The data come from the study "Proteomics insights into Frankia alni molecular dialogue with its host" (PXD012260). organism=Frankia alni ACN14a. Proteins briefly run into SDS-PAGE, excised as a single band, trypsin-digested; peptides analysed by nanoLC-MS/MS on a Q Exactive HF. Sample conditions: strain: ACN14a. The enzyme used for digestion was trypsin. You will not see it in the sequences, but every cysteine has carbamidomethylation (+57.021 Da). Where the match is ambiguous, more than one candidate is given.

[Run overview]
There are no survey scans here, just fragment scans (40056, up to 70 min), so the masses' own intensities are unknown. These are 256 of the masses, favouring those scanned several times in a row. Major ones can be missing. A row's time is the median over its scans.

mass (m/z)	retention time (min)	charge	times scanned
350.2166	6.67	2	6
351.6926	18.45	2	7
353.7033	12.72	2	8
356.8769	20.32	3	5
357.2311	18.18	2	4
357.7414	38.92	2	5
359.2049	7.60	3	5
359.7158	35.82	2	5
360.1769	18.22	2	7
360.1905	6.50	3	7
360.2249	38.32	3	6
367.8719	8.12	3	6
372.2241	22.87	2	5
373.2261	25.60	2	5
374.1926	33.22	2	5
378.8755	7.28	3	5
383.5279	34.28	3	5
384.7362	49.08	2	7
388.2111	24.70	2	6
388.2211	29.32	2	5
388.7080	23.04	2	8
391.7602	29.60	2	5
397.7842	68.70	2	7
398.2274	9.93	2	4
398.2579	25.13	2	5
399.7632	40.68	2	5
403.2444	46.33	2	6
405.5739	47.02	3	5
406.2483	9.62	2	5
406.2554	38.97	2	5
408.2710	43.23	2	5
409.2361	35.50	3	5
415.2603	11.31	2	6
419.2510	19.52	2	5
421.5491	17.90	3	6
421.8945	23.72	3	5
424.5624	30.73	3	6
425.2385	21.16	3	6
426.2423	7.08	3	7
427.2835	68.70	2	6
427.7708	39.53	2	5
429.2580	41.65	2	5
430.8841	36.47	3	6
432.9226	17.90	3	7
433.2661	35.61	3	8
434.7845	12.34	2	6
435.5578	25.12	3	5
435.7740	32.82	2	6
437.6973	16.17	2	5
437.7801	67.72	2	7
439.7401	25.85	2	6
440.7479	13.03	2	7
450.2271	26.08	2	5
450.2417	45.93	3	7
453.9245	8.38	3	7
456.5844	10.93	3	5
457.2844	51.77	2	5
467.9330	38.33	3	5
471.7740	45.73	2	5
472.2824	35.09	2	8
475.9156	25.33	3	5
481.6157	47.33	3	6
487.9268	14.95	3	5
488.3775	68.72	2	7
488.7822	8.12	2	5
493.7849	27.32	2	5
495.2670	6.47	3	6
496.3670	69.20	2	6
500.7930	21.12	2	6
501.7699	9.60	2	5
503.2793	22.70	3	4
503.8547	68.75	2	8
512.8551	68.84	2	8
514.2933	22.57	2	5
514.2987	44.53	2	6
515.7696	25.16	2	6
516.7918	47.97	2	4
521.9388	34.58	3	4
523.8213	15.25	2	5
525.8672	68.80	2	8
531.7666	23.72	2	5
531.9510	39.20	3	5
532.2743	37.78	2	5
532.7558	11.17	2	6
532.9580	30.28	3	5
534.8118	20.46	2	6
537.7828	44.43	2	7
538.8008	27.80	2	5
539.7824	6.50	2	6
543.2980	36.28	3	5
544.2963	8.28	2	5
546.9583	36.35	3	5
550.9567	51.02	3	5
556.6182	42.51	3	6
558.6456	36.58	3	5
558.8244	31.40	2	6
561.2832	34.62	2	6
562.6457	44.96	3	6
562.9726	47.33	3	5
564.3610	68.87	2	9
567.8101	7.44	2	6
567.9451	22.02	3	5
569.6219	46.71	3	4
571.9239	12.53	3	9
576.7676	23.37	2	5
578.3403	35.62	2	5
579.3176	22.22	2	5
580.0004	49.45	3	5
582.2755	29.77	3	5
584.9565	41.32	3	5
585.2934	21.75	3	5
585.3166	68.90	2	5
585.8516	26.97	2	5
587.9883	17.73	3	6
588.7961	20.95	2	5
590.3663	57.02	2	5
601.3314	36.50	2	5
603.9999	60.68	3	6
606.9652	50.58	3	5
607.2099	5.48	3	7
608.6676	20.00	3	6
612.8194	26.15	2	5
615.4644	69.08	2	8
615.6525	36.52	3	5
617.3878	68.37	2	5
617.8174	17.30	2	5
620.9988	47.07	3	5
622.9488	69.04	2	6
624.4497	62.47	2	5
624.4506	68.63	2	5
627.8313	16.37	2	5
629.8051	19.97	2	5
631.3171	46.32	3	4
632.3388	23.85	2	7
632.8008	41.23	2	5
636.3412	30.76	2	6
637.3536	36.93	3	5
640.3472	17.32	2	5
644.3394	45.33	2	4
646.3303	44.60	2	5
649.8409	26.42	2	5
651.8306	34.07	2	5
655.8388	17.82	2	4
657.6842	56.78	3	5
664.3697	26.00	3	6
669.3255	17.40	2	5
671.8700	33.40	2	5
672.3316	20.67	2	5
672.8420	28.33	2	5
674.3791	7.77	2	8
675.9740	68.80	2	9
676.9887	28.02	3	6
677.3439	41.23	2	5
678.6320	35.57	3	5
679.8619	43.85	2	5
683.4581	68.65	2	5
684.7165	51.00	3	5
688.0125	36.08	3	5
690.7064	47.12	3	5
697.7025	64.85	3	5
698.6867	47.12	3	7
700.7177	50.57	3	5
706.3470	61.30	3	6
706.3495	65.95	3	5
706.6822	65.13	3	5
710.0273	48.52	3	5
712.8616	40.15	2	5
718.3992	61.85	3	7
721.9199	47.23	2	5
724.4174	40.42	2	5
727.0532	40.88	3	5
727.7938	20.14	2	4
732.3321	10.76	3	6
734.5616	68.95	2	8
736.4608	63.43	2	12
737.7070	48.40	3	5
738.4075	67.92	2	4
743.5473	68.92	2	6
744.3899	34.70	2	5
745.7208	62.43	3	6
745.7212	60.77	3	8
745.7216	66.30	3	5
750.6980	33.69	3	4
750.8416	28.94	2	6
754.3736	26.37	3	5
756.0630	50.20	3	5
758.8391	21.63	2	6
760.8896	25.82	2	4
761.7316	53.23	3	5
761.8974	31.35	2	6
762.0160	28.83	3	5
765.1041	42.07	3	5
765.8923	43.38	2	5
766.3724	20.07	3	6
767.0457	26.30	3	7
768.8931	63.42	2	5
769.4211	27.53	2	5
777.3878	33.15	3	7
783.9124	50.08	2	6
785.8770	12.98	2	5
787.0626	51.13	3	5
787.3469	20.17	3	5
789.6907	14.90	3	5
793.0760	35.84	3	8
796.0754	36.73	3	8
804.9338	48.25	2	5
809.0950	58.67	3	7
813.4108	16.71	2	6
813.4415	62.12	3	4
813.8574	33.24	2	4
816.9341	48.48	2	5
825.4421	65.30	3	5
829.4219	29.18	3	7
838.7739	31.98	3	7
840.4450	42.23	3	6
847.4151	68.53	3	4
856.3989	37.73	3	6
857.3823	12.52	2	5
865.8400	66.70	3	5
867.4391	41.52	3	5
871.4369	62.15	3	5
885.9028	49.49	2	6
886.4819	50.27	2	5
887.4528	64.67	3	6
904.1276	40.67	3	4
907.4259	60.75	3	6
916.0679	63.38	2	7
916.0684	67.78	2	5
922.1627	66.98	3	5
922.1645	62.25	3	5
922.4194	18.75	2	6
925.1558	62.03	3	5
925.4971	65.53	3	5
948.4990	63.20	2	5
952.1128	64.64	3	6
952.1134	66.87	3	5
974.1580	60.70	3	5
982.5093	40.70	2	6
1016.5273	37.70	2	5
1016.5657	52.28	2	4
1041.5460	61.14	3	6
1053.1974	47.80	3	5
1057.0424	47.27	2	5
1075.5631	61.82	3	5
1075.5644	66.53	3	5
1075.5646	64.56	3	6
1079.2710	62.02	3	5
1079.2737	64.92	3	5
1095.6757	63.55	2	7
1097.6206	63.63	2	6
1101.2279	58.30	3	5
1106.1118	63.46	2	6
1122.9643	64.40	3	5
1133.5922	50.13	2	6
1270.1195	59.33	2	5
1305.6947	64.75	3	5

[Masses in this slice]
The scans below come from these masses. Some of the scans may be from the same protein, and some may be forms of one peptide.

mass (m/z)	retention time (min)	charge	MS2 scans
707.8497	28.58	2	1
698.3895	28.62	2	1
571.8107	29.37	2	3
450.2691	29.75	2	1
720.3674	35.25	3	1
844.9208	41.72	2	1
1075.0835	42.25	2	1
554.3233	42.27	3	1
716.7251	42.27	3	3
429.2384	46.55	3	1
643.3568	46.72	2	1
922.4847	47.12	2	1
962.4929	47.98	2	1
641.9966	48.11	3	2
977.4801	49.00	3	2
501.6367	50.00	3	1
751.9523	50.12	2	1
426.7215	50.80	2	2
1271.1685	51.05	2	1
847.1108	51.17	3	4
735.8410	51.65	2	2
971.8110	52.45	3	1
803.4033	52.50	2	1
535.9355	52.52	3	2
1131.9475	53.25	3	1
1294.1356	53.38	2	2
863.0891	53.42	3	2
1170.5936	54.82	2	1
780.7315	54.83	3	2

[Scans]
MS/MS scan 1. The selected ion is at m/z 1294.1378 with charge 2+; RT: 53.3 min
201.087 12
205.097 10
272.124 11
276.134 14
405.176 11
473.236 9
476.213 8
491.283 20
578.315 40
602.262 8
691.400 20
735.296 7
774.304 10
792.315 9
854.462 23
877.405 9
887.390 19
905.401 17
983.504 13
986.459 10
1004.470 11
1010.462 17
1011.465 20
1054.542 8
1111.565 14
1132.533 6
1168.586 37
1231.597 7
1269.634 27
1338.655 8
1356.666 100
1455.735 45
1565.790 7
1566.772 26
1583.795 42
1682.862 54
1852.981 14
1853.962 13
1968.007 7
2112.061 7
Annotation:
201.087  internal-AE
205.097  b2
272.124  internal-AEA
276.134  b3
405.176  b4
476.213  b5
491.283  y5
578.315  y6
602.262  b7-18
691.400  y7
735.296  b8
774.304  b9-18
792.315  b9
854.462  y8
877.405  a10
887.390  b10-18
905.401  b10
983.504  y9
986.459  b11-18
1004.470  b11
1054.542  y10
1111.565  y11
1132.533  b12
1168.586  y12
1231.597  b13
1269.634  y13
1338.655  y14-18
1356.666  y14
1455.735  y15
1565.790  y16-18
1566.772  y16-17
1583.795  y16
1682.862  y17
1852.981  y19
1968.007  y20
2112.061  y22
Best hit: GFAEAGSDGIVQVSTGGAEYLSGSTVK [fairly high]

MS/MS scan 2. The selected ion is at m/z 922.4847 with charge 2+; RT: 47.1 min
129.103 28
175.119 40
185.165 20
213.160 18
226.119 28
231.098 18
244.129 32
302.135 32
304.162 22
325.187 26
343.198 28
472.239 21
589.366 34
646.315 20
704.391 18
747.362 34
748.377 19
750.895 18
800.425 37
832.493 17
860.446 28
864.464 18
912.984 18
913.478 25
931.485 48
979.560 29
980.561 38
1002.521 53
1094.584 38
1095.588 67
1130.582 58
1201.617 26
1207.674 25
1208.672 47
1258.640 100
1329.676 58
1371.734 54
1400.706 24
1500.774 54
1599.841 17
Annotation:
175.119  y1
185.165  a2
213.160  b2
226.119  internal-TAA-18
231.098  internal-TE
244.129  internal-TAA
302.135  internal-TEA
304.162  y2
646.315  y6
747.362  y7
860.446  y8
912.984  precursor-18(2+)
913.478  precursor-18(2+)+i
931.485  y9
1002.521  y10
1130.582  y11
1201.617  y12
1258.640  y13
1329.676  y14
1400.706  y15
Best hit: LVTEAAGAQAALTAAAEER picked at isotope +1 [high]

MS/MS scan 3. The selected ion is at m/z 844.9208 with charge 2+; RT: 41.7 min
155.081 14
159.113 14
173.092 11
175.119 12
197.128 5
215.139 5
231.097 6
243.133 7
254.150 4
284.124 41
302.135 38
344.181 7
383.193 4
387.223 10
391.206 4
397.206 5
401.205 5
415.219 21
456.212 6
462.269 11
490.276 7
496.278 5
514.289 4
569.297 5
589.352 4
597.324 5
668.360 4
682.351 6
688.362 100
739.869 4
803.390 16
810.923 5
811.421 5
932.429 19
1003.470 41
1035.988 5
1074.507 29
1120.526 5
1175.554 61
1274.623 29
Annotation:
155.081  b2-18
173.092  b2
175.119  y1
215.139  internal-EI-28
231.097  internal-TE
243.133  internal-EI
284.124  b3-18
302.135  b3
344.181  internal-TEI
387.223  a4
397.206  b4-18
415.219  b4
462.269  y4
496.278  b5-18
514.289  b5
597.324  b6-18
668.360  b7-18
688.362  y6
803.390  y7
932.429  y8
1003.470  y9
1074.507  y10
1175.554  y11
1274.623  y12
Best hit: ATEIVTAAEDPESSLR [high]

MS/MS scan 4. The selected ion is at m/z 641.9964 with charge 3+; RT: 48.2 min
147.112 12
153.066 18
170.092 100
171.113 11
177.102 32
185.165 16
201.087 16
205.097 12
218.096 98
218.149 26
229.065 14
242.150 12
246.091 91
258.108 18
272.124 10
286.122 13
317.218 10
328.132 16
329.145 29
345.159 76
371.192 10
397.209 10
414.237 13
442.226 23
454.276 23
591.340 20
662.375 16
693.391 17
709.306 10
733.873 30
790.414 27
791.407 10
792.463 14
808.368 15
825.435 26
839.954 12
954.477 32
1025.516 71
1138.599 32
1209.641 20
Annotation:
147.112  y1
171.113  internal-LG
201.087  internal-AE
218.096  a2
218.149  y2
229.065  b2-17
242.150  internal-LGA
246.091  b2
258.108  internal-GAE
272.124  internal-AEA
317.218  y3
328.132  b3-17
329.145  internal-GAEA
345.159  b3
371.192  internal-LGAE
454.276  y4
591.340  y5
662.375  y6
733.873  y14(2+)
790.414  y15(2+)
825.435  y7
839.954  y16(2+)
954.477  y8
1025.516  y9
1138.599  y10
1209.641  y11
Best hit: NMVLGAEALAEYAHHVAK [high]

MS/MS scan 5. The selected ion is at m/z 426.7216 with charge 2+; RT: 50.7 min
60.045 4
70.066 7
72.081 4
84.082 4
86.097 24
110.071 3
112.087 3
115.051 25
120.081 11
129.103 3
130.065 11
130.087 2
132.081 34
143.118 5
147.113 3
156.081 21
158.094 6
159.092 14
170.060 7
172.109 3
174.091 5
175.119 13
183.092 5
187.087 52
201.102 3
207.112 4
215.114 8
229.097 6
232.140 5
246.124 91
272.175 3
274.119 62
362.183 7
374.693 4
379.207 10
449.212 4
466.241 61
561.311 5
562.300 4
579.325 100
Annotation:
60.045  a1
86.097  imm L/I
112.087  imm R-17
120.081  imm F
158.094  y1-17
159.092  imm W
175.119  y1
215.114  y2-17
232.140  y2
246.124  a2
274.119  b2
362.183  y3-17
374.693  y6-17(2+)
379.207  y3
449.212  y4-17
466.241  y4
561.311  y5-18
562.300  y5-17
579.325  y5
Best hit: SWLSFGR [high]

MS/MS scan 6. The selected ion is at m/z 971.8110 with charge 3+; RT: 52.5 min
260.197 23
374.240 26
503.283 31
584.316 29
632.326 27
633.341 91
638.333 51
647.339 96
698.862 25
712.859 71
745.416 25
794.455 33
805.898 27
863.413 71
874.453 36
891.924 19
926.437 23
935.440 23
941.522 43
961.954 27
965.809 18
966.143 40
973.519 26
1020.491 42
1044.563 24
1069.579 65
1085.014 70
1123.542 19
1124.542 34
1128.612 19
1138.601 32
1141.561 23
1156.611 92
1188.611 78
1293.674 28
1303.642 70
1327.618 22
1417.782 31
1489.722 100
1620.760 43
Annotation:
260.197  y2
374.240  y3
503.283  y4
584.316  b6
632.326  y5
638.333  b12-18(2+)
647.339  b12(2+)
712.859  b13(2+)
745.416  y6
794.455  b8
805.898  b14(2+)
863.413  b15(2+)
874.453  y7
891.924  b16(2+)
926.437  b17-18(2+)
935.440  b17(2+)
941.522  b9
961.954  b18-18(2+)
965.809  precursor-18(3+)
966.143  precursor-17(3+)
973.519  y8
1020.491  b19(2+)
1044.563  y9
1069.579  b10
1085.014  b20(2+)
1128.612  a11
1138.601  b11-18
1141.561  b21(2+)
1156.611  b11
1188.611  y11
1293.674  b12
1303.642  y12
1327.618  b24(2+)
1489.722  y13
1620.760  y14
Best hit: VAAGREPLFQSHMWDGSAVELEENLK [high]

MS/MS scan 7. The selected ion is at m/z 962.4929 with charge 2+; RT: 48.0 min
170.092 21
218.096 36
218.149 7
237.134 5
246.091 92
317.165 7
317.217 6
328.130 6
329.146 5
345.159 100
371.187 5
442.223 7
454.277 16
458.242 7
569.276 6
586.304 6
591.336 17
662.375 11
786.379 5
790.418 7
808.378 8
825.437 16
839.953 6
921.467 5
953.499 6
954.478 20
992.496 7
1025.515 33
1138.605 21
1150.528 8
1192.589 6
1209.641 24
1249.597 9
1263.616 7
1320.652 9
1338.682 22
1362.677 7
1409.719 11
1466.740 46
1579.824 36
Same neutral mass as scan 4, at another charge and at about the same time. Recurring here: that scan's y6, y7, y8, y9, y10, y11, y15(2+) and y16(2+).
Annotation:
218.096  a2
218.149  y2
237.134  internal-HV
246.091  b2
317.165  a3
317.217  y3
328.130  b3-17
329.146  internal-GAEA
345.159  b3
454.277  y4
458.242  b4
569.276  b6-17
586.304  b6
591.336  y5
662.375  y6
786.379  b8
790.418  y15(2+)
825.437  y7
839.953  y16(2+)
954.478  y8
1025.515  y9
1138.605  y10
1209.641  y11
1338.682  y12
1409.719  y13
1466.740  y14
1579.824  y15
Best hit: NMVLGAEALAEYAHHVAK [high]

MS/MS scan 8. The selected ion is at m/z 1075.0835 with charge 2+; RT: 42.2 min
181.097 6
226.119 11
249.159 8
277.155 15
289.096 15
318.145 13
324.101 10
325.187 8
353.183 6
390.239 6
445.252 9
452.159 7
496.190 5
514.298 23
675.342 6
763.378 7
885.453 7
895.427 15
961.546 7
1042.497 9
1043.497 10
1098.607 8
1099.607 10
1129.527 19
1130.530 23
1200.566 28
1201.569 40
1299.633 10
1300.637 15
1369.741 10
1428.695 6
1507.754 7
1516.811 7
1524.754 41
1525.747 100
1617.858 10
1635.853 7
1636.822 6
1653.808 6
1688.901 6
Annotation:
249.159  a2
277.155  b2
390.239  b3
514.298  y5
961.546  y9
1098.607  y10
1099.607  y10+i
1369.741  y13
1507.754  b14
1516.811  y14
1617.858  y15
1635.853  b15
1688.901  y16
Best hit: YLLAATFGN(deam)VHGVYKPGNVK [fairly high]

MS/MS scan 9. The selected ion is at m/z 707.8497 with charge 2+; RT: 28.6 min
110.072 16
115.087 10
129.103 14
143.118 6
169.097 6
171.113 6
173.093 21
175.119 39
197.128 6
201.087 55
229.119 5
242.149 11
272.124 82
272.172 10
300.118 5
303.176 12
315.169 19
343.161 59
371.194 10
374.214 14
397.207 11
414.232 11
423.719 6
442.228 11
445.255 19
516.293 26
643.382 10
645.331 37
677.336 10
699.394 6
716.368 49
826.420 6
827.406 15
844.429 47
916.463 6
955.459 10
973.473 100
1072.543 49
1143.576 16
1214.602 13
Annotation:
143.118  internal-AV-28
171.113  internal-AV
173.093  a2
175.119  y1
201.087  b2
229.119  internal-VE
242.149  internal-AAV
272.124  b3
303.176  y2
315.169  a4
343.161  b4
371.194  internal-EAAV
374.214  y3
414.232  a5
442.228  b5
445.255  y4
516.293  y5
645.331  y6
716.368  y7
826.420  y8-18
827.406  y8-17
844.429  y8
955.459  y9-18
973.473  y9
1072.543  y10
1143.576  y11
1214.602  y12
Best hit: AEAAVEQAEAAAQR [high]

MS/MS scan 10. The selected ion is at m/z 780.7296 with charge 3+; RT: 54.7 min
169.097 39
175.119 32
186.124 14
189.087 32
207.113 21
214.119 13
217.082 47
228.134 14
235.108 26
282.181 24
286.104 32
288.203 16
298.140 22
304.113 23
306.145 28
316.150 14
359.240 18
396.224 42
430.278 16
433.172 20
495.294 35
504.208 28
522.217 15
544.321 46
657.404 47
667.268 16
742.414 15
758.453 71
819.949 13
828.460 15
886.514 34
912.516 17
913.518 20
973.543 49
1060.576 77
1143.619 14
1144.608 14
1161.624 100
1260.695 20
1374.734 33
Annotation:
169.097  internal-PA
175.119  y1
186.124  internal-NV-28
189.087  a2
207.113  internal-SF-28
214.119  internal-NV
217.082  b2
228.134  internal-IN
235.108  internal-SF
282.181  internal-PAI
286.104  b3-18
288.203  y2
304.113  b3
306.145  internal-SFA
359.240  y3
396.224  internal-PAIN
430.278  y4
433.172  b4-18
495.294  internal-PAINV
504.208  b5-18
522.217  b5
544.321  y5
657.404  y6
667.268  b6-18
758.453  y7
819.949  y16-17(2+)
828.460  y16(2+)
886.514  y8
973.543  y9
1060.576  y10
1143.619  y11-18
1161.624  y11
1260.695  y12
1374.734  y13
Best hit: SESFAYPAINVTSSQTLNAALR [high]

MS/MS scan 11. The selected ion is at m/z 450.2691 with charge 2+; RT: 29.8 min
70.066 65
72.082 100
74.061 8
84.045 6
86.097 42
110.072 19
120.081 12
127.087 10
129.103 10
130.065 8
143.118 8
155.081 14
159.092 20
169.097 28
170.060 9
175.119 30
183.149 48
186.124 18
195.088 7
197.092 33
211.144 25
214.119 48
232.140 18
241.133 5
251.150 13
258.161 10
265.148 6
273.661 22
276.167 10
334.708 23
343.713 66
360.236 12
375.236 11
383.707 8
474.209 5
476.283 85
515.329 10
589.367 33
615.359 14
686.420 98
Annotation:
70.066  imm P
72.082  imm V
74.061  imm T
86.097  imm L/I
175.119  y1
183.149  internal-PL-28
186.124  a2
197.092  b2-17
211.144  internal-PL
214.119  b2
276.167  y2
334.708  y6-18(2+)
343.713  y6(2+)
375.236  y3
476.283  y4
589.367  y5
686.420  y6
Best hit: VNPLTVTR [high]

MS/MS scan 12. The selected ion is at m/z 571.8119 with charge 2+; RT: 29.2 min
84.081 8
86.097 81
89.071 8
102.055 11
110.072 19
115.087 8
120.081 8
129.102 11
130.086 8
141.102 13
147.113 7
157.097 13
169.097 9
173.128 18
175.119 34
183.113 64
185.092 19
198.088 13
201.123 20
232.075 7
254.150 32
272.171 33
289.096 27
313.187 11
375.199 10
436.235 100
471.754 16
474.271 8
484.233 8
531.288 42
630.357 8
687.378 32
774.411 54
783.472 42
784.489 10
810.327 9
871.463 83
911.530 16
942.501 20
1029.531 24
Annotation:
86.097  imm L/I
102.055  imm E
129.102  internal-GV-28
141.102  internal-AP-28
157.097  internal-GV
169.097  internal-AP
173.128  a2
175.119  y1
183.113  b2-18
185.092  internal-PS
201.123  b2
254.150  b3-18
313.187  internal-GVGV
375.199  y3
436.235  y9(2+)
471.754  y10(2+)
474.271  y4
531.288  y5
630.357  y6
687.378  y7
774.411  y8
871.463  y9
942.501  y10
1029.531  y11
Best hit: ISAPSGVGVAER [high]

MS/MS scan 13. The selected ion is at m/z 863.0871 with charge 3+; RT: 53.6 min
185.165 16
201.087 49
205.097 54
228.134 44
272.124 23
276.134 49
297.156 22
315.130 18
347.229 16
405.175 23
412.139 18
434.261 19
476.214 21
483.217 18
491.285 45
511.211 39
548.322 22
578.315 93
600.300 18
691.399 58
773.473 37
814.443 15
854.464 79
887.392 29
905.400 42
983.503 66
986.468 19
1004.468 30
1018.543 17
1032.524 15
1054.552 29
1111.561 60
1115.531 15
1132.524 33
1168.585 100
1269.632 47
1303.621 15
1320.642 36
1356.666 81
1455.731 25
The same neutral mass as scan 1, at another charge and at about the same time. The peaks in common include that scan's y7, y8, y9, y11, y12, y13, y14 and y15.
Annotation:
201.087  internal-AE
205.097  b2
228.134  internal-VQ
272.124  internal-AEA
276.134  b3
315.130  internal-GGAE
347.229  y3
405.175  b4
434.261  y4
476.214  b5
491.285  y5
578.315  y6
691.399  y7
854.464  y8
887.392  b10-18
905.400  b10
983.503  y9
1004.468  b11
1111.561  y11
1132.524  b12
1168.585  y12
1269.632  y13
1356.666  y14
1455.731  y15
Best hit: GFAEAGSDGIVQVSTGGAEYLSGSTVK [high]

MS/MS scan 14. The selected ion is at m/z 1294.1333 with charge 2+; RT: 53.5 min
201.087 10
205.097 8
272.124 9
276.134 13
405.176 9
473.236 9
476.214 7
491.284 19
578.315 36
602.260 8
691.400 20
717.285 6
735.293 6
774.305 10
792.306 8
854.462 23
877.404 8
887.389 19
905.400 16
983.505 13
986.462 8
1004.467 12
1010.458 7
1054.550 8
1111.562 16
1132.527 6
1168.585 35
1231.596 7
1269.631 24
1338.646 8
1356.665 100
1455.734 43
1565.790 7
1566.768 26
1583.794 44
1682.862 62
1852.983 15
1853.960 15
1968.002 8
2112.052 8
The same precursor as scan 1 and at about the same time. Shared peaks include scan 1's y12, y13, y14, y15, y16, y17, y20 and y22.
Annotation:
201.087  internal-AE
205.097  b2
272.124  internal-AEA
276.134  b3
405.176  b4
476.214  b5
491.284  y5
578.315  y6
602.260  b7-18
691.400  y7
717.285  b8-18
735.293  b8
774.305  b9-18
854.462  y8
877.404  a10
887.389  b10-18
905.400  b10
983.505  y9
986.462  b11-18
1004.467  b11
1054.550  y10
1111.562  y11
1132.527  b12
1168.585  y12
1231.596  b13
1269.631  y13
1338.646  y14-18
1356.665  y14
1455.734  y15
1565.790  y16-18
1566.768  y16-17
1583.794  y16
1682.862  y17
1968.002  y20
2112.052  y22
Best hit: GFAEAGSDGIVQVSTGGAEYLSGSTVK [high]

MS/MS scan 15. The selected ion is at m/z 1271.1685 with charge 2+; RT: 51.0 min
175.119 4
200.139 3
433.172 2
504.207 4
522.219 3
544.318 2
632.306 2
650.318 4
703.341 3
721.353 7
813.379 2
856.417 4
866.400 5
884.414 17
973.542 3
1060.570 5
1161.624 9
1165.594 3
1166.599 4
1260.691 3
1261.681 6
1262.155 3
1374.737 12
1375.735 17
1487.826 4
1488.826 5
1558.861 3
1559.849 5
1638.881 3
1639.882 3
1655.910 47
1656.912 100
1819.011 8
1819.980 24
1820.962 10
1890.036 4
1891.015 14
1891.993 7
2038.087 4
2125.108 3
Annotation:
175.119  y1
200.139  b2
544.318  y5
632.306  b6-18
650.318  b6
703.341  b7-18
721.353  b7
856.417  a8
866.400  b8-18
884.414  b8
973.542  y9
1060.570  y10
1161.624  y11
1165.594  b11
1166.599  b11+i
1260.691  y12
1374.737  y13
1375.735  y13+i
1487.826  y14
1488.826  y14+i
1558.861  y15
1638.881  y16-17
1639.882  y16-17+i
1655.910  y16
1656.912  y16+i
1890.036  y18
Best hit: AKSESFAYPAINVTSSQTLNAALR picked at isotope +2 [fairly high]

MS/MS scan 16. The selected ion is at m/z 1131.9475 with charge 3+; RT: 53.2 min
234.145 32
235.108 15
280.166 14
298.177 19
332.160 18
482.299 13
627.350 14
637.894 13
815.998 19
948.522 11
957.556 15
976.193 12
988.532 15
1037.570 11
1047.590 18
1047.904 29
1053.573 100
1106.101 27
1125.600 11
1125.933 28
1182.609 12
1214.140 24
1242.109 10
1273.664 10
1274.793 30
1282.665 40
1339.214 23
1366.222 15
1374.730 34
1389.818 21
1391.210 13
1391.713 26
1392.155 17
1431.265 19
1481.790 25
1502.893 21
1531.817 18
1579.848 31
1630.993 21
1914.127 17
Annotation:
234.145  y2
235.108  b2
280.166  internal-PVT-18
298.177  internal-PVT
332.160  b3
482.299  internal-PVTIA
627.350  b6-18
637.894  y11(2+)
815.998  y14(2+)
948.522  b9-18
957.556  y17(2+)
1037.570  y18(2+)
1053.573  y28(3+)
1106.101  y19(2+)
1125.600  precursor-18(3+)
1125.933  precursor-17(3+)
1182.609  b11
1214.140  y21(2+)
1273.664  y22-18(2+)
1274.793  y11
1282.665  y22(2+)
1339.214  y23(2+)
1366.222  y24-17(2+)
1374.730  y24(2+)
1389.818  y12
1431.265  y25(2+)
1481.790  y26(2+)
1502.893  y13
1579.848  y28(2+)
1630.993  y14
1914.127  y17
Best hit: AYPVTIALHTDHCPADKLDTYIRPLIAISK picked at isotope +1 [high]

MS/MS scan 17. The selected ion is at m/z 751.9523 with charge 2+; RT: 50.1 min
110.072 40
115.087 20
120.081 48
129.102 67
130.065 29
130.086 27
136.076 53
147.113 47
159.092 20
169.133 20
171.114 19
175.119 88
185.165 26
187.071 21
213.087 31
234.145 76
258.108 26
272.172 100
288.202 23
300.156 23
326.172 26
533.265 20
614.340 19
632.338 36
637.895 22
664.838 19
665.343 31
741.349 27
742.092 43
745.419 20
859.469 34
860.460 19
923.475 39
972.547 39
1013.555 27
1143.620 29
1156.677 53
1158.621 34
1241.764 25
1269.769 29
Annotation:
129.102  y1-18
130.086  y1-17
136.076  imm Y
147.113  y1
234.145  y2
637.895  y11(2+)
859.469  b7
972.547  b8
1156.677  b10
1241.764  a11
1269.769  b11
Best hit: LDTYIRPLIAISK [high]

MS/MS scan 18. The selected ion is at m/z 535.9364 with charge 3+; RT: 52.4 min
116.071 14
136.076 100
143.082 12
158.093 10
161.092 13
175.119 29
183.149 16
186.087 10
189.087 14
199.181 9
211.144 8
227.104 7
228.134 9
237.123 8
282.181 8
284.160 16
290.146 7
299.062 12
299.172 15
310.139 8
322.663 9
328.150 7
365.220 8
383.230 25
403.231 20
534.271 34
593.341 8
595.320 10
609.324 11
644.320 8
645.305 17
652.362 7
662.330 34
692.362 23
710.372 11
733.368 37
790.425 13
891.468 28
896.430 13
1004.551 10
Annotation:
136.076  imm Y
158.093  y1-17
175.119  y1
183.149  a2
211.144  b2
227.104  internal-PE
282.181  b3
290.146  y2
310.139  internal-TPE-18
322.663  y5-18(2+)
328.150  internal-TPE
365.220  b4-18
383.230  b4
403.231  y3
534.271  y4
609.324  b6
644.320  y5-18
645.305  y5-17
662.330  y5
692.362  b7-18
710.372  b7
733.368  y6
896.430  y7
Best hit: PIATPETYAQMLDR [high]

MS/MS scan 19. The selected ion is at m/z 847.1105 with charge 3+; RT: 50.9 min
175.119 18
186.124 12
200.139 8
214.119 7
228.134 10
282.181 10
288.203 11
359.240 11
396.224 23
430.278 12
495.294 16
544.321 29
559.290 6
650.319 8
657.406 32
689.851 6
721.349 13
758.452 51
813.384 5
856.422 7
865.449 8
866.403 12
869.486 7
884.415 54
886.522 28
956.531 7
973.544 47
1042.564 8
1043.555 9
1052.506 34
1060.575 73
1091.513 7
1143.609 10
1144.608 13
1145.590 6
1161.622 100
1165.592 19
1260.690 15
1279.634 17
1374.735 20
Against scan 10, this peptide measures about 199.14 Da heavier. Shared peaks include that scan's y5, y6, y7, y9, y10, y11, y12 and y13. Shifted by that mass: scan 10's b5 to 721.349 (b7 here).
Annotation:
175.119  y1
186.124  internal-NV-28
200.139  b2
214.119  internal-NV
228.134  internal-IN
282.181  internal-PAI
288.203  y2
359.240  y3
396.224  internal-PAIN
430.278  y4
495.294  internal-PAINV
544.321  y5
650.319  b6
657.406  y6
689.851  b13(2+)
721.349  b7
758.452  y7
856.422  a8
866.403  b8-18
869.486  y8-17
884.415  b8
973.544  y9
1042.564  y10-18
1043.555  y10-17
1052.506  b10
1060.575  y10
1143.609  y11-18
1144.608  y11-18+i
1161.622  y11
1165.592  b11
1260.690  y12
1279.634  b12
1374.735  y13
Best hit: AKSESFAYPAINVTSSQTLNAALR [high]

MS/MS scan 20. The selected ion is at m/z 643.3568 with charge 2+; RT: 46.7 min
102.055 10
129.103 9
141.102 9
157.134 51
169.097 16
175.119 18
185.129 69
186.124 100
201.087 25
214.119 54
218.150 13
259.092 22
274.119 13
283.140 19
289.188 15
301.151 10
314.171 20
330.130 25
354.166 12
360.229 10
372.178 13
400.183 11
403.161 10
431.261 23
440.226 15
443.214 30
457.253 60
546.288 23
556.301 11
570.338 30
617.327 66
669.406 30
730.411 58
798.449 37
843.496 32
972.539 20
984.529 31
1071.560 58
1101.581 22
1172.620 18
Annotation:
102.055  imm E
129.103  y1-18
157.134  a2
185.129  b2
201.087  internal-AE
214.119  internal-AAA
218.150  y2
259.092  internal-EE
289.188  y3
314.171  b3
330.130  internal-AEE
354.166  internal-EEL-18
360.229  y4
372.178  internal-EEL
431.261  y5
443.214  b4
546.288  y6
556.301  b5
617.327  y7
730.411  y8
843.496  y9
972.539  y10
1101.581  y11
1172.620  y12
Best hit: IAEELLADAAAAK [high]

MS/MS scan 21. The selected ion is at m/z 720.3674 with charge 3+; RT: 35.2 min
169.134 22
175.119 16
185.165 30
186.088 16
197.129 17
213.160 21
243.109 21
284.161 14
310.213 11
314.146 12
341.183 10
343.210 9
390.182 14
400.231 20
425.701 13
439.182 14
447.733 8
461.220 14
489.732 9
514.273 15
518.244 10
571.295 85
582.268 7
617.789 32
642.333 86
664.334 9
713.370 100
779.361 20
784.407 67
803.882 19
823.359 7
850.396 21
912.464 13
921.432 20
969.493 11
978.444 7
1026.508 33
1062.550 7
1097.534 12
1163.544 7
Annotation:
169.134  internal-PV-28
175.119  y1
185.165  a2
186.088  internal-GQ
197.129  internal-PV
213.160  b2
243.109  internal-GGQ
284.161  internal-PVS
310.213  b3
314.146  internal-AGGQ
341.183  internal-PVSG
343.210  y3
400.231  y4
439.182  internal-PPED
514.273  y5
571.295  y6
642.333  y7
713.370  y8
784.407  y9
803.882  y18(2+)
912.464  y10
969.493  y11
1026.508  y12
1062.550  b11
Best hit: VLPVSGPPEDAAGGQAAAGNGPAR [high]

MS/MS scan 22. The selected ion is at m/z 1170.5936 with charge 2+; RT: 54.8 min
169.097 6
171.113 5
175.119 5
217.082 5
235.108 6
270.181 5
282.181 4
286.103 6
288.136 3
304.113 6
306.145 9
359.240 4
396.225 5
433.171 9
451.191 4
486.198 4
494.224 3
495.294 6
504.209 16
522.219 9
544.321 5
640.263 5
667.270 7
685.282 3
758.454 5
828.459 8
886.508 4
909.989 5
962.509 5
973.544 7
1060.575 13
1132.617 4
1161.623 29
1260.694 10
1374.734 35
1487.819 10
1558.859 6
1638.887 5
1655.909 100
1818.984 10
The same neutral mass as scan 10, in a different charge state and at about the same time. Recurring here: scan 10's y7, y8, y9, y10, y11, y12, y13 and y16(2+).
Annotation:
169.097  internal-PA
175.119  y1
217.082  b2
235.108  internal-SF
282.181  internal-PAI
286.103  b3-18
288.136  internal-SFA-18
304.113  b3
306.145  internal-SFA
359.240  y3
396.225  internal-PAIN
433.171  b4-18
494.224  a5
495.294  internal-PAINV
504.209  b5-18
522.219  b5
544.321  y5
667.270  b6-18
685.282  b6
758.454  y7
828.459  y16(2+)
886.508  y8
909.989  y17(2+)
973.544  y9
1060.575  y10
1161.623  y11
1260.694  y12
1374.734  y13
1487.819  y14
1558.859  y15
1638.887  y16-17
1655.909  y16
1818.984  y17
Best hit: SESFAYPAINVTSSQTLNAALR [high]

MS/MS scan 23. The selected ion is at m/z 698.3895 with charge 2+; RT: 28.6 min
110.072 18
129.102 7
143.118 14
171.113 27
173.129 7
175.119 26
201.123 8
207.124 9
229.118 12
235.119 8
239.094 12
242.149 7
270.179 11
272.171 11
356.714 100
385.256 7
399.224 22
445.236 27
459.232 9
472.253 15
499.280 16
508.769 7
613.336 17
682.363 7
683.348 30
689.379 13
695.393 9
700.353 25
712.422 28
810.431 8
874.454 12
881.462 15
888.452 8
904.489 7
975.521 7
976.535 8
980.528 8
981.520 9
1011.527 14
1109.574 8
Annotation:
143.118  a2
171.113  b2
175.119  y1
201.123  internal-VE-28
229.118  internal-VE
270.179  b3
272.171  y2
356.714  y7(2+)
385.256  y3
399.224  b4
499.280  y10(2+)
613.336  y12(2+)
689.379  precursor-18(2+)
695.393  y7-17
712.422  y7
881.462  y9-17
980.528  y10-17
1011.527  b11
1109.574  y11-17
Best hit: AVVEVADGGGRLPR [high]

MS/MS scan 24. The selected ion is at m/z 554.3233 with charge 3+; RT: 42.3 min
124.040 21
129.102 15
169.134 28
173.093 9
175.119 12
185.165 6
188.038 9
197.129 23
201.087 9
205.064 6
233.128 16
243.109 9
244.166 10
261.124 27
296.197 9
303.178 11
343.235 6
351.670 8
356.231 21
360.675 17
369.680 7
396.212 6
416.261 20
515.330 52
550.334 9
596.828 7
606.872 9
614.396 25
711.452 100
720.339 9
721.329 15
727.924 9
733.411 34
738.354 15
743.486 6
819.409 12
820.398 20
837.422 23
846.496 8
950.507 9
Annotation:
169.134  internal-PV-28
173.093  internal-TA
175.119  y1
197.129  internal-PV
296.197  internal-PVV
303.178  y3
356.231  y7(2+)
360.675  b8-18(2+)
369.680  b8(2+)
416.261  y4
515.330  y5
614.396  y6
711.452  y7
720.339  b8-18
721.329  b8-17
738.354  b8
819.409  b9-18
820.398  b9-17
837.422  b9
950.507  b10
Best hit: QAGAHTTAVLPVVLAGR [high]

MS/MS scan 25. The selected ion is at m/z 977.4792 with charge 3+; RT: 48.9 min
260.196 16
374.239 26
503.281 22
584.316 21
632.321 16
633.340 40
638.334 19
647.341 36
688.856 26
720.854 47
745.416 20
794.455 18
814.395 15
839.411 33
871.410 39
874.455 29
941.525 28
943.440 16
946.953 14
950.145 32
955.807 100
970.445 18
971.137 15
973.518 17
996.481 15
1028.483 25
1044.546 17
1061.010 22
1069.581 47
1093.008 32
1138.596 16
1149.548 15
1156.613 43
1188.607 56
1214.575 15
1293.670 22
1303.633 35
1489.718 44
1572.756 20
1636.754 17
Annotation:
260.196  y2
374.239  y3
503.281  y4
584.316  b6
632.321  y5
638.334  b12-18(2+)
647.341  b12(2+)
720.854  b13(2+)
745.416  y6
794.455  b8
871.410  b15(2+)
874.455  y7
941.525  b9
943.440  b17(2+)
955.807  precursor-64(3+)
970.445  b18-17(2+)
971.137  precursor-18(3+)
973.518  y8
1028.483  b19(2+)
1044.546  y9
1069.581  b10
1093.008  b20(2+)
1138.596  b11-18
1149.548  b21(2+)
1156.613  b11
1188.607  y11
1293.670  b12
1303.633  y12
1489.718  y13
1572.756  y14-64
1636.754  y14
Best hit: VAAGREPLFQSHM(ox)WDGSAVELEENLK picked at isotope +1 [high]

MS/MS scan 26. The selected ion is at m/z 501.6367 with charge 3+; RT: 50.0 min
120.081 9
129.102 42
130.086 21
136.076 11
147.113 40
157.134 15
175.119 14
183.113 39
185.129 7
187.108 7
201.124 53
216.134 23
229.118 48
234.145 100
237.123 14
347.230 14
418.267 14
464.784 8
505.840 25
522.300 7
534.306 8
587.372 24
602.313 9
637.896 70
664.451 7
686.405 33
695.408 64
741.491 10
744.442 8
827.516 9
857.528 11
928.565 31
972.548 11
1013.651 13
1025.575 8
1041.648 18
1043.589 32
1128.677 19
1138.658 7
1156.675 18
The same neutral mass as scan 17, in a different charge state and at about the same time. Shared peaks include scan 17's b8, b10, y1, y2 and y11(2+).
Annotation:
129.102  y1-18
130.086  y1-17
136.076  imm Y
147.113  y1
157.134  internal-IA-28
185.129  internal-IA
201.124  a2
216.134  y2-18
229.118  b2
234.145  y2
347.230  y3
418.267  y4
505.840  y9(2+)
534.306  internal-TYIR
587.372  y10(2+)
637.896  y11(2+)
686.405  y12-18(2+)
695.408  y12(2+)
741.491  y7
972.548  b8
1128.677  a10
1138.658  b10-18
1156.675  b10
Best hit: LDTYIRPLIAISK [high]

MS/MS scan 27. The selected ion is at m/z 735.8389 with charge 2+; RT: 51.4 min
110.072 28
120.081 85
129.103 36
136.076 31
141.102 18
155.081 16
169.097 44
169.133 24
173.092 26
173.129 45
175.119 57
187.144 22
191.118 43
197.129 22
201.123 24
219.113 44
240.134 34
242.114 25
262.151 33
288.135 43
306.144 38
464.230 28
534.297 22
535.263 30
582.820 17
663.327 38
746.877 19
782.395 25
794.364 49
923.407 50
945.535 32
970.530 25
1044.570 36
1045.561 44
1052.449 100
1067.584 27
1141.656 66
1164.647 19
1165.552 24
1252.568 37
Annotation:
120.081  imm F
173.129  internal-SI-28
175.119  y1
191.118  a2
201.123  internal-SI
219.113  b2
262.151  y2
288.135  b3-18
306.144  b3
464.230  y4
535.263  y5
663.327  y6
794.364  y7
923.407  y8
1052.449  y9
1252.568  y11
Best hit: FASIEEMQAAMSR [high]

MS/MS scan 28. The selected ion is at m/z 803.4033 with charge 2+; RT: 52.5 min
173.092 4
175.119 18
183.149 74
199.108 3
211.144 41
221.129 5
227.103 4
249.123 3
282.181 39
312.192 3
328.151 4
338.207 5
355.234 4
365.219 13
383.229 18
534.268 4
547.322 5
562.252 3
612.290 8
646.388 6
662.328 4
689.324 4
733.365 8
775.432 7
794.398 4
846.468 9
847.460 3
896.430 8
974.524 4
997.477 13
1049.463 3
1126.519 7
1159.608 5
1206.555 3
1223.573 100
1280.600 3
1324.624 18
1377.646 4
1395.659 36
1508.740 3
The same neutral mass as scan 18, in a different charge state and at about the same time. Shared peaks include that scan's b2, b3, b4, y1, y4, y5, y6 and y7.
Annotation:
173.092  internal-AT
175.119  y1
183.149  a2
199.108  internal-TP
211.144  b2
227.103  internal-PE
282.181  b3
328.151  internal-TPE
355.234  a4
365.219  b4-18
383.229  b4
534.268  y4
562.252  internal-PETYA
612.290  y10(2+)
662.328  y5
689.324  y12-18(2+)
733.365  y6
794.398  precursor-18(2+)
896.430  y7
997.477  y8
1126.519  y9
1206.555  y10-17
1223.573  y10
1324.624  y11
1377.646  y12-18
1395.659  y12
1508.740  y13
Best hit: PIATPETYAQMLDR [high]
Likely co-fragmented peptide: TFTTELLAGDQAGQQAEVTATVR/3 at m/z 803.08, with b2 249.123, y5 547.322, y6 646.388, y7 775.432, y8 846.468, y9 974.524, y11 1159.608

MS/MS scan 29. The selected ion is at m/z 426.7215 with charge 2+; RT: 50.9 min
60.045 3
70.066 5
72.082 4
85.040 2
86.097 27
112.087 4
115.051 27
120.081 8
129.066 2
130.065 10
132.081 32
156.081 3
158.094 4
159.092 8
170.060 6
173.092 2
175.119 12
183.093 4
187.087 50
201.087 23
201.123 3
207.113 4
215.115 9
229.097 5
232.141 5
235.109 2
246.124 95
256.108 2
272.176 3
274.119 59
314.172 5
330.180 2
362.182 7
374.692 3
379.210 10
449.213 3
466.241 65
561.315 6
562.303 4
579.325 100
Same precursor as scan 5 and at about the same time. Shared peaks include that scan's b2, y1, y2, y3, y4 and y5.
Annotation:
60.045  a1
86.097  imm L/I
112.087  imm R-17
120.081  imm F
158.094  y1-17
159.092  imm W
175.119  y1
201.123  internal-LS
207.113  internal-SF-28
215.115  y2-17
232.141  y2
235.109  internal-SF
246.124  a2
256.108  b2-18
274.119  b2
362.182  y3-17
374.692  y6-17(2+)
379.210  y3
449.213  y4-17
466.241  y4
561.315  y5-18
562.303  y5-17
579.325  y5
Best hit: SWLSFGR [high]

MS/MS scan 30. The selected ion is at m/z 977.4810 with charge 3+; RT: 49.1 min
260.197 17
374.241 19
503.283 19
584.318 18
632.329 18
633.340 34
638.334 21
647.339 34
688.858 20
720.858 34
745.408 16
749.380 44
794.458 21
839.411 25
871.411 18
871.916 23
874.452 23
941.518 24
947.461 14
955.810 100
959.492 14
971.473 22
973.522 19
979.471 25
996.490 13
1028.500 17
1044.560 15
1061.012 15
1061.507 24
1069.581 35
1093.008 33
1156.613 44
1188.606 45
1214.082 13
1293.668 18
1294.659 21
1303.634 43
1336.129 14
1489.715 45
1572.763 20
Annotation:
260.197  y2
374.241  y3
503.283  y4
584.318  b6
632.329  y5
638.334  b12-18(2+)
647.339  b12(2+)
720.858  b13(2+)
745.408  y6
794.458  b8
871.411  b15(2+)
871.916  b15(2+)+i
874.452  y7
941.518  b9
955.810  precursor-64(3+)
971.473  precursor-17(3+)
973.522  y8
1028.500  b19(2+)
1044.560  y9
1069.581  b10
1093.008  b20(2+)
1156.613  b11
1188.606  y11
1214.082  b22(2+)
1293.668  b12
1303.634  y12
1336.129  y23-17(2+)
1489.715  y13
1572.763  y14-64
Best hit: VAAGREPLFQSHM(ox)WDGSAVELEENLK picked at isotope +1 [high]

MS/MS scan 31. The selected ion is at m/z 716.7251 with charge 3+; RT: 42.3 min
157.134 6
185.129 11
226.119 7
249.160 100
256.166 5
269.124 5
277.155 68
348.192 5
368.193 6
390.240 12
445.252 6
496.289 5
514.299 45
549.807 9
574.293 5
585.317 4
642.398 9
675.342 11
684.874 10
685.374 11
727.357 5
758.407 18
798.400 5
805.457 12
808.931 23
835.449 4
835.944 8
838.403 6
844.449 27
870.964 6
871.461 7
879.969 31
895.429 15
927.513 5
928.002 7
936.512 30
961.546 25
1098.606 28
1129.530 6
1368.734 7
Compared with scan 8, this peptide measures about 1.00 Da lighter. Shared peaks include scan 8's b2, b3, y5, y9 and y10. Moved by the same mass: scan 8's y13 to 1368.734.
Annotation:
157.134  internal-LA-28
185.129  internal-LA
249.160  a2
256.166  internal-LAA
269.124  internal-PGN
277.155  b2
368.193  internal-PGNV
390.240  b3
514.299  y5
549.807  y10(2+)
642.398  y6
684.874  y13(2+)
685.374  y13(2+)+i
758.407  y14(2+)
805.457  y7
808.931  y15(2+)
835.449  y16-18(2+)
835.944  y16-17(2+)
844.449  y16(2+)
870.964  y17-18(2+)
871.461  y17-17(2+)
879.969  y17(2+)
927.513  y18-18(2+)
928.002  y18-17(2+)
936.512  y18(2+)
961.546  y9
1098.606  y10
1368.734  y13
Best hit: YLLAATFGNVHGVYKPGNVK [high]
Likely co-fragmented peptide: ATYCQPQVASFGYTEAQAR/3 at m/z 716.67, with y4 445.252, y5 574.293, y6 675.342, y7 838.403, y8 895.429, y10 1129.530

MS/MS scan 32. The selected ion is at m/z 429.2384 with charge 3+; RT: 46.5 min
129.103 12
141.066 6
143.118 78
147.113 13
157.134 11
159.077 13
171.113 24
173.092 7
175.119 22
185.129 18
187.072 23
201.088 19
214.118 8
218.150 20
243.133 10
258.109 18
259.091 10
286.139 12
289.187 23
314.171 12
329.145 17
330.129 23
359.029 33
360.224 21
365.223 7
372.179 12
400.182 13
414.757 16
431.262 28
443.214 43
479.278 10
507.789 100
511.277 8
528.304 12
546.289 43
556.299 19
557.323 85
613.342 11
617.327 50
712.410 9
The same neutral mass as scan 20, in a different charge state and at about the same time. Shared peaks include that scan's b4, b5, y2, y3, y4, y5, y6 and y7.
Annotation:
129.103  y1-18
147.113  y1
157.134  a2
185.129  b2
214.118  internal-AAA
218.150  y2
258.109  internal-ADA
289.187  y3
314.171  b3
329.145  internal-ADAA
330.129  internal-AEE
360.224  y4
372.179  internal-EEL
431.262  y5
443.214  b4
528.304  a5
546.289  y6
556.299  b5
617.327  y7
Best hit: IAEELLADAAAAK [high]

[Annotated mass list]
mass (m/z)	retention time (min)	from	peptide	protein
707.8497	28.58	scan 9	AEAAVEQAEAAAQR	PAS domain-containing protein (Q0RDZ1)
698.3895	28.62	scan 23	AVVEVADGGGRLPR	PAS domain-containing protein (Q0RDZ1)
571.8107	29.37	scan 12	ISAPSGVGVAER	PAS domain-containing protein (Q0RDZ1)
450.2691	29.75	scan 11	VNPLTVTR	Membrane protein (Q0RUP5)
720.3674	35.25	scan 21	VLPVSGPPEDAAGGQAAAGNGPAR	PAS domain-containing protein (Q0RDZ1)
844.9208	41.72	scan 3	ATEIVTAAEDPESSLR	PAS domain-containing protein (Q0RDZ1)
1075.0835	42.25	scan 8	YLLAATFGN(deam)VHGVYKPGNVK	fbaA
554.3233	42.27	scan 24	QAGAHTTAVLPVVLAGR	PAS domain-containing protein (Q0RDZ1)
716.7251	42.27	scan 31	YLLAATFGNVHGVYKPGNVK	fbaA
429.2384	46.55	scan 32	IAEELLADAAAAK	fbaA
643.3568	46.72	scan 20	IAEELLADAAAAK	fbaA
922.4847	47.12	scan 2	LVTEAAGAQAALTAAAEER picked at isotope +1	PAS domain-containing protein (Q0RDZ1)
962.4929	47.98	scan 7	NMVLGAEALAEYAHHVAK	fbaA
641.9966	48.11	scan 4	NMVLGAEALAEYAHHVAK	fbaA
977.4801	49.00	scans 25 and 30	VAAGREPLFQSHM(ox)WDGSAVELEENLK picked at isotope +1	fbaA
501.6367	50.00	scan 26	LDTYIRPLIAISK	fbaA
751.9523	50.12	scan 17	LDTYIRPLIAISK	fbaA
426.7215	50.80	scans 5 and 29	SWLSFGR	Membrane protein (Q0RUP5)
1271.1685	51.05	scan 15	AKSESFAYPAINVTSSQTLNAALR picked at isotope +2	fbaA
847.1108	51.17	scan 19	AKSESFAYPAINVTSSQTLNAALR	fbaA
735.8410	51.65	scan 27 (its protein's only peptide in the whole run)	FASIEEMQAAMSR	EthD domain-containing protein (Q0REV7) (rests on one peptide)
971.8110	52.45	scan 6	VAAGREPLFQSHMWDGSAVELEENLK	fbaA
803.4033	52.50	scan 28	PIATPETYAQMLDR	fbaA
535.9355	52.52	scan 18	PIATPETYAQMLDR	fbaA
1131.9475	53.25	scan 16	AYPVTIALHTDHCPADKLDTYIRPLIAISK picked at isotope +1	fbaA
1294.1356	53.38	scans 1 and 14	GFAEAGSDGIVQVSTGGAEYLSGSTVK	fbaA
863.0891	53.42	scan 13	GFAEAGSDGIVQVSTGGAEYLSGSTVK	fbaA
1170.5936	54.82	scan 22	SESFAYPAINVTSSQTLNAALR	fbaA
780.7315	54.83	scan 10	SESFAYPAINVTSSQTLNAALR	fbaA

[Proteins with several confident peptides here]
- Scans 1, 4, 6, 7, 8, 10, 13, 14, 15, 16, 17, 18, 19, 20, 22, 25, 26, 28, 30, 31 and 32: 10 peptides of Fructose-bisphosphate aldolase (fbaA, Q0RBA8). These scans cover residues 2-114, 117-155 and 202-221 of its 345 residues.
- Scans 2, 3, 9, 12, 21, 23 and 24: 7 peptides of PAS domain-containing protein (FRAAL5693, Q0RDZ1). These scans cover residues 202-213, 219-242, 273-286, 455-473, 489-504, 661-677 and 1041-1054 of its 1106 residues.
- Scans 5, 11 and 29: 2 peptides of Membrane protein (FRAAL0011, Q0RUP5). These scans cover residues 98-105 and 155-161 of its 205 residues.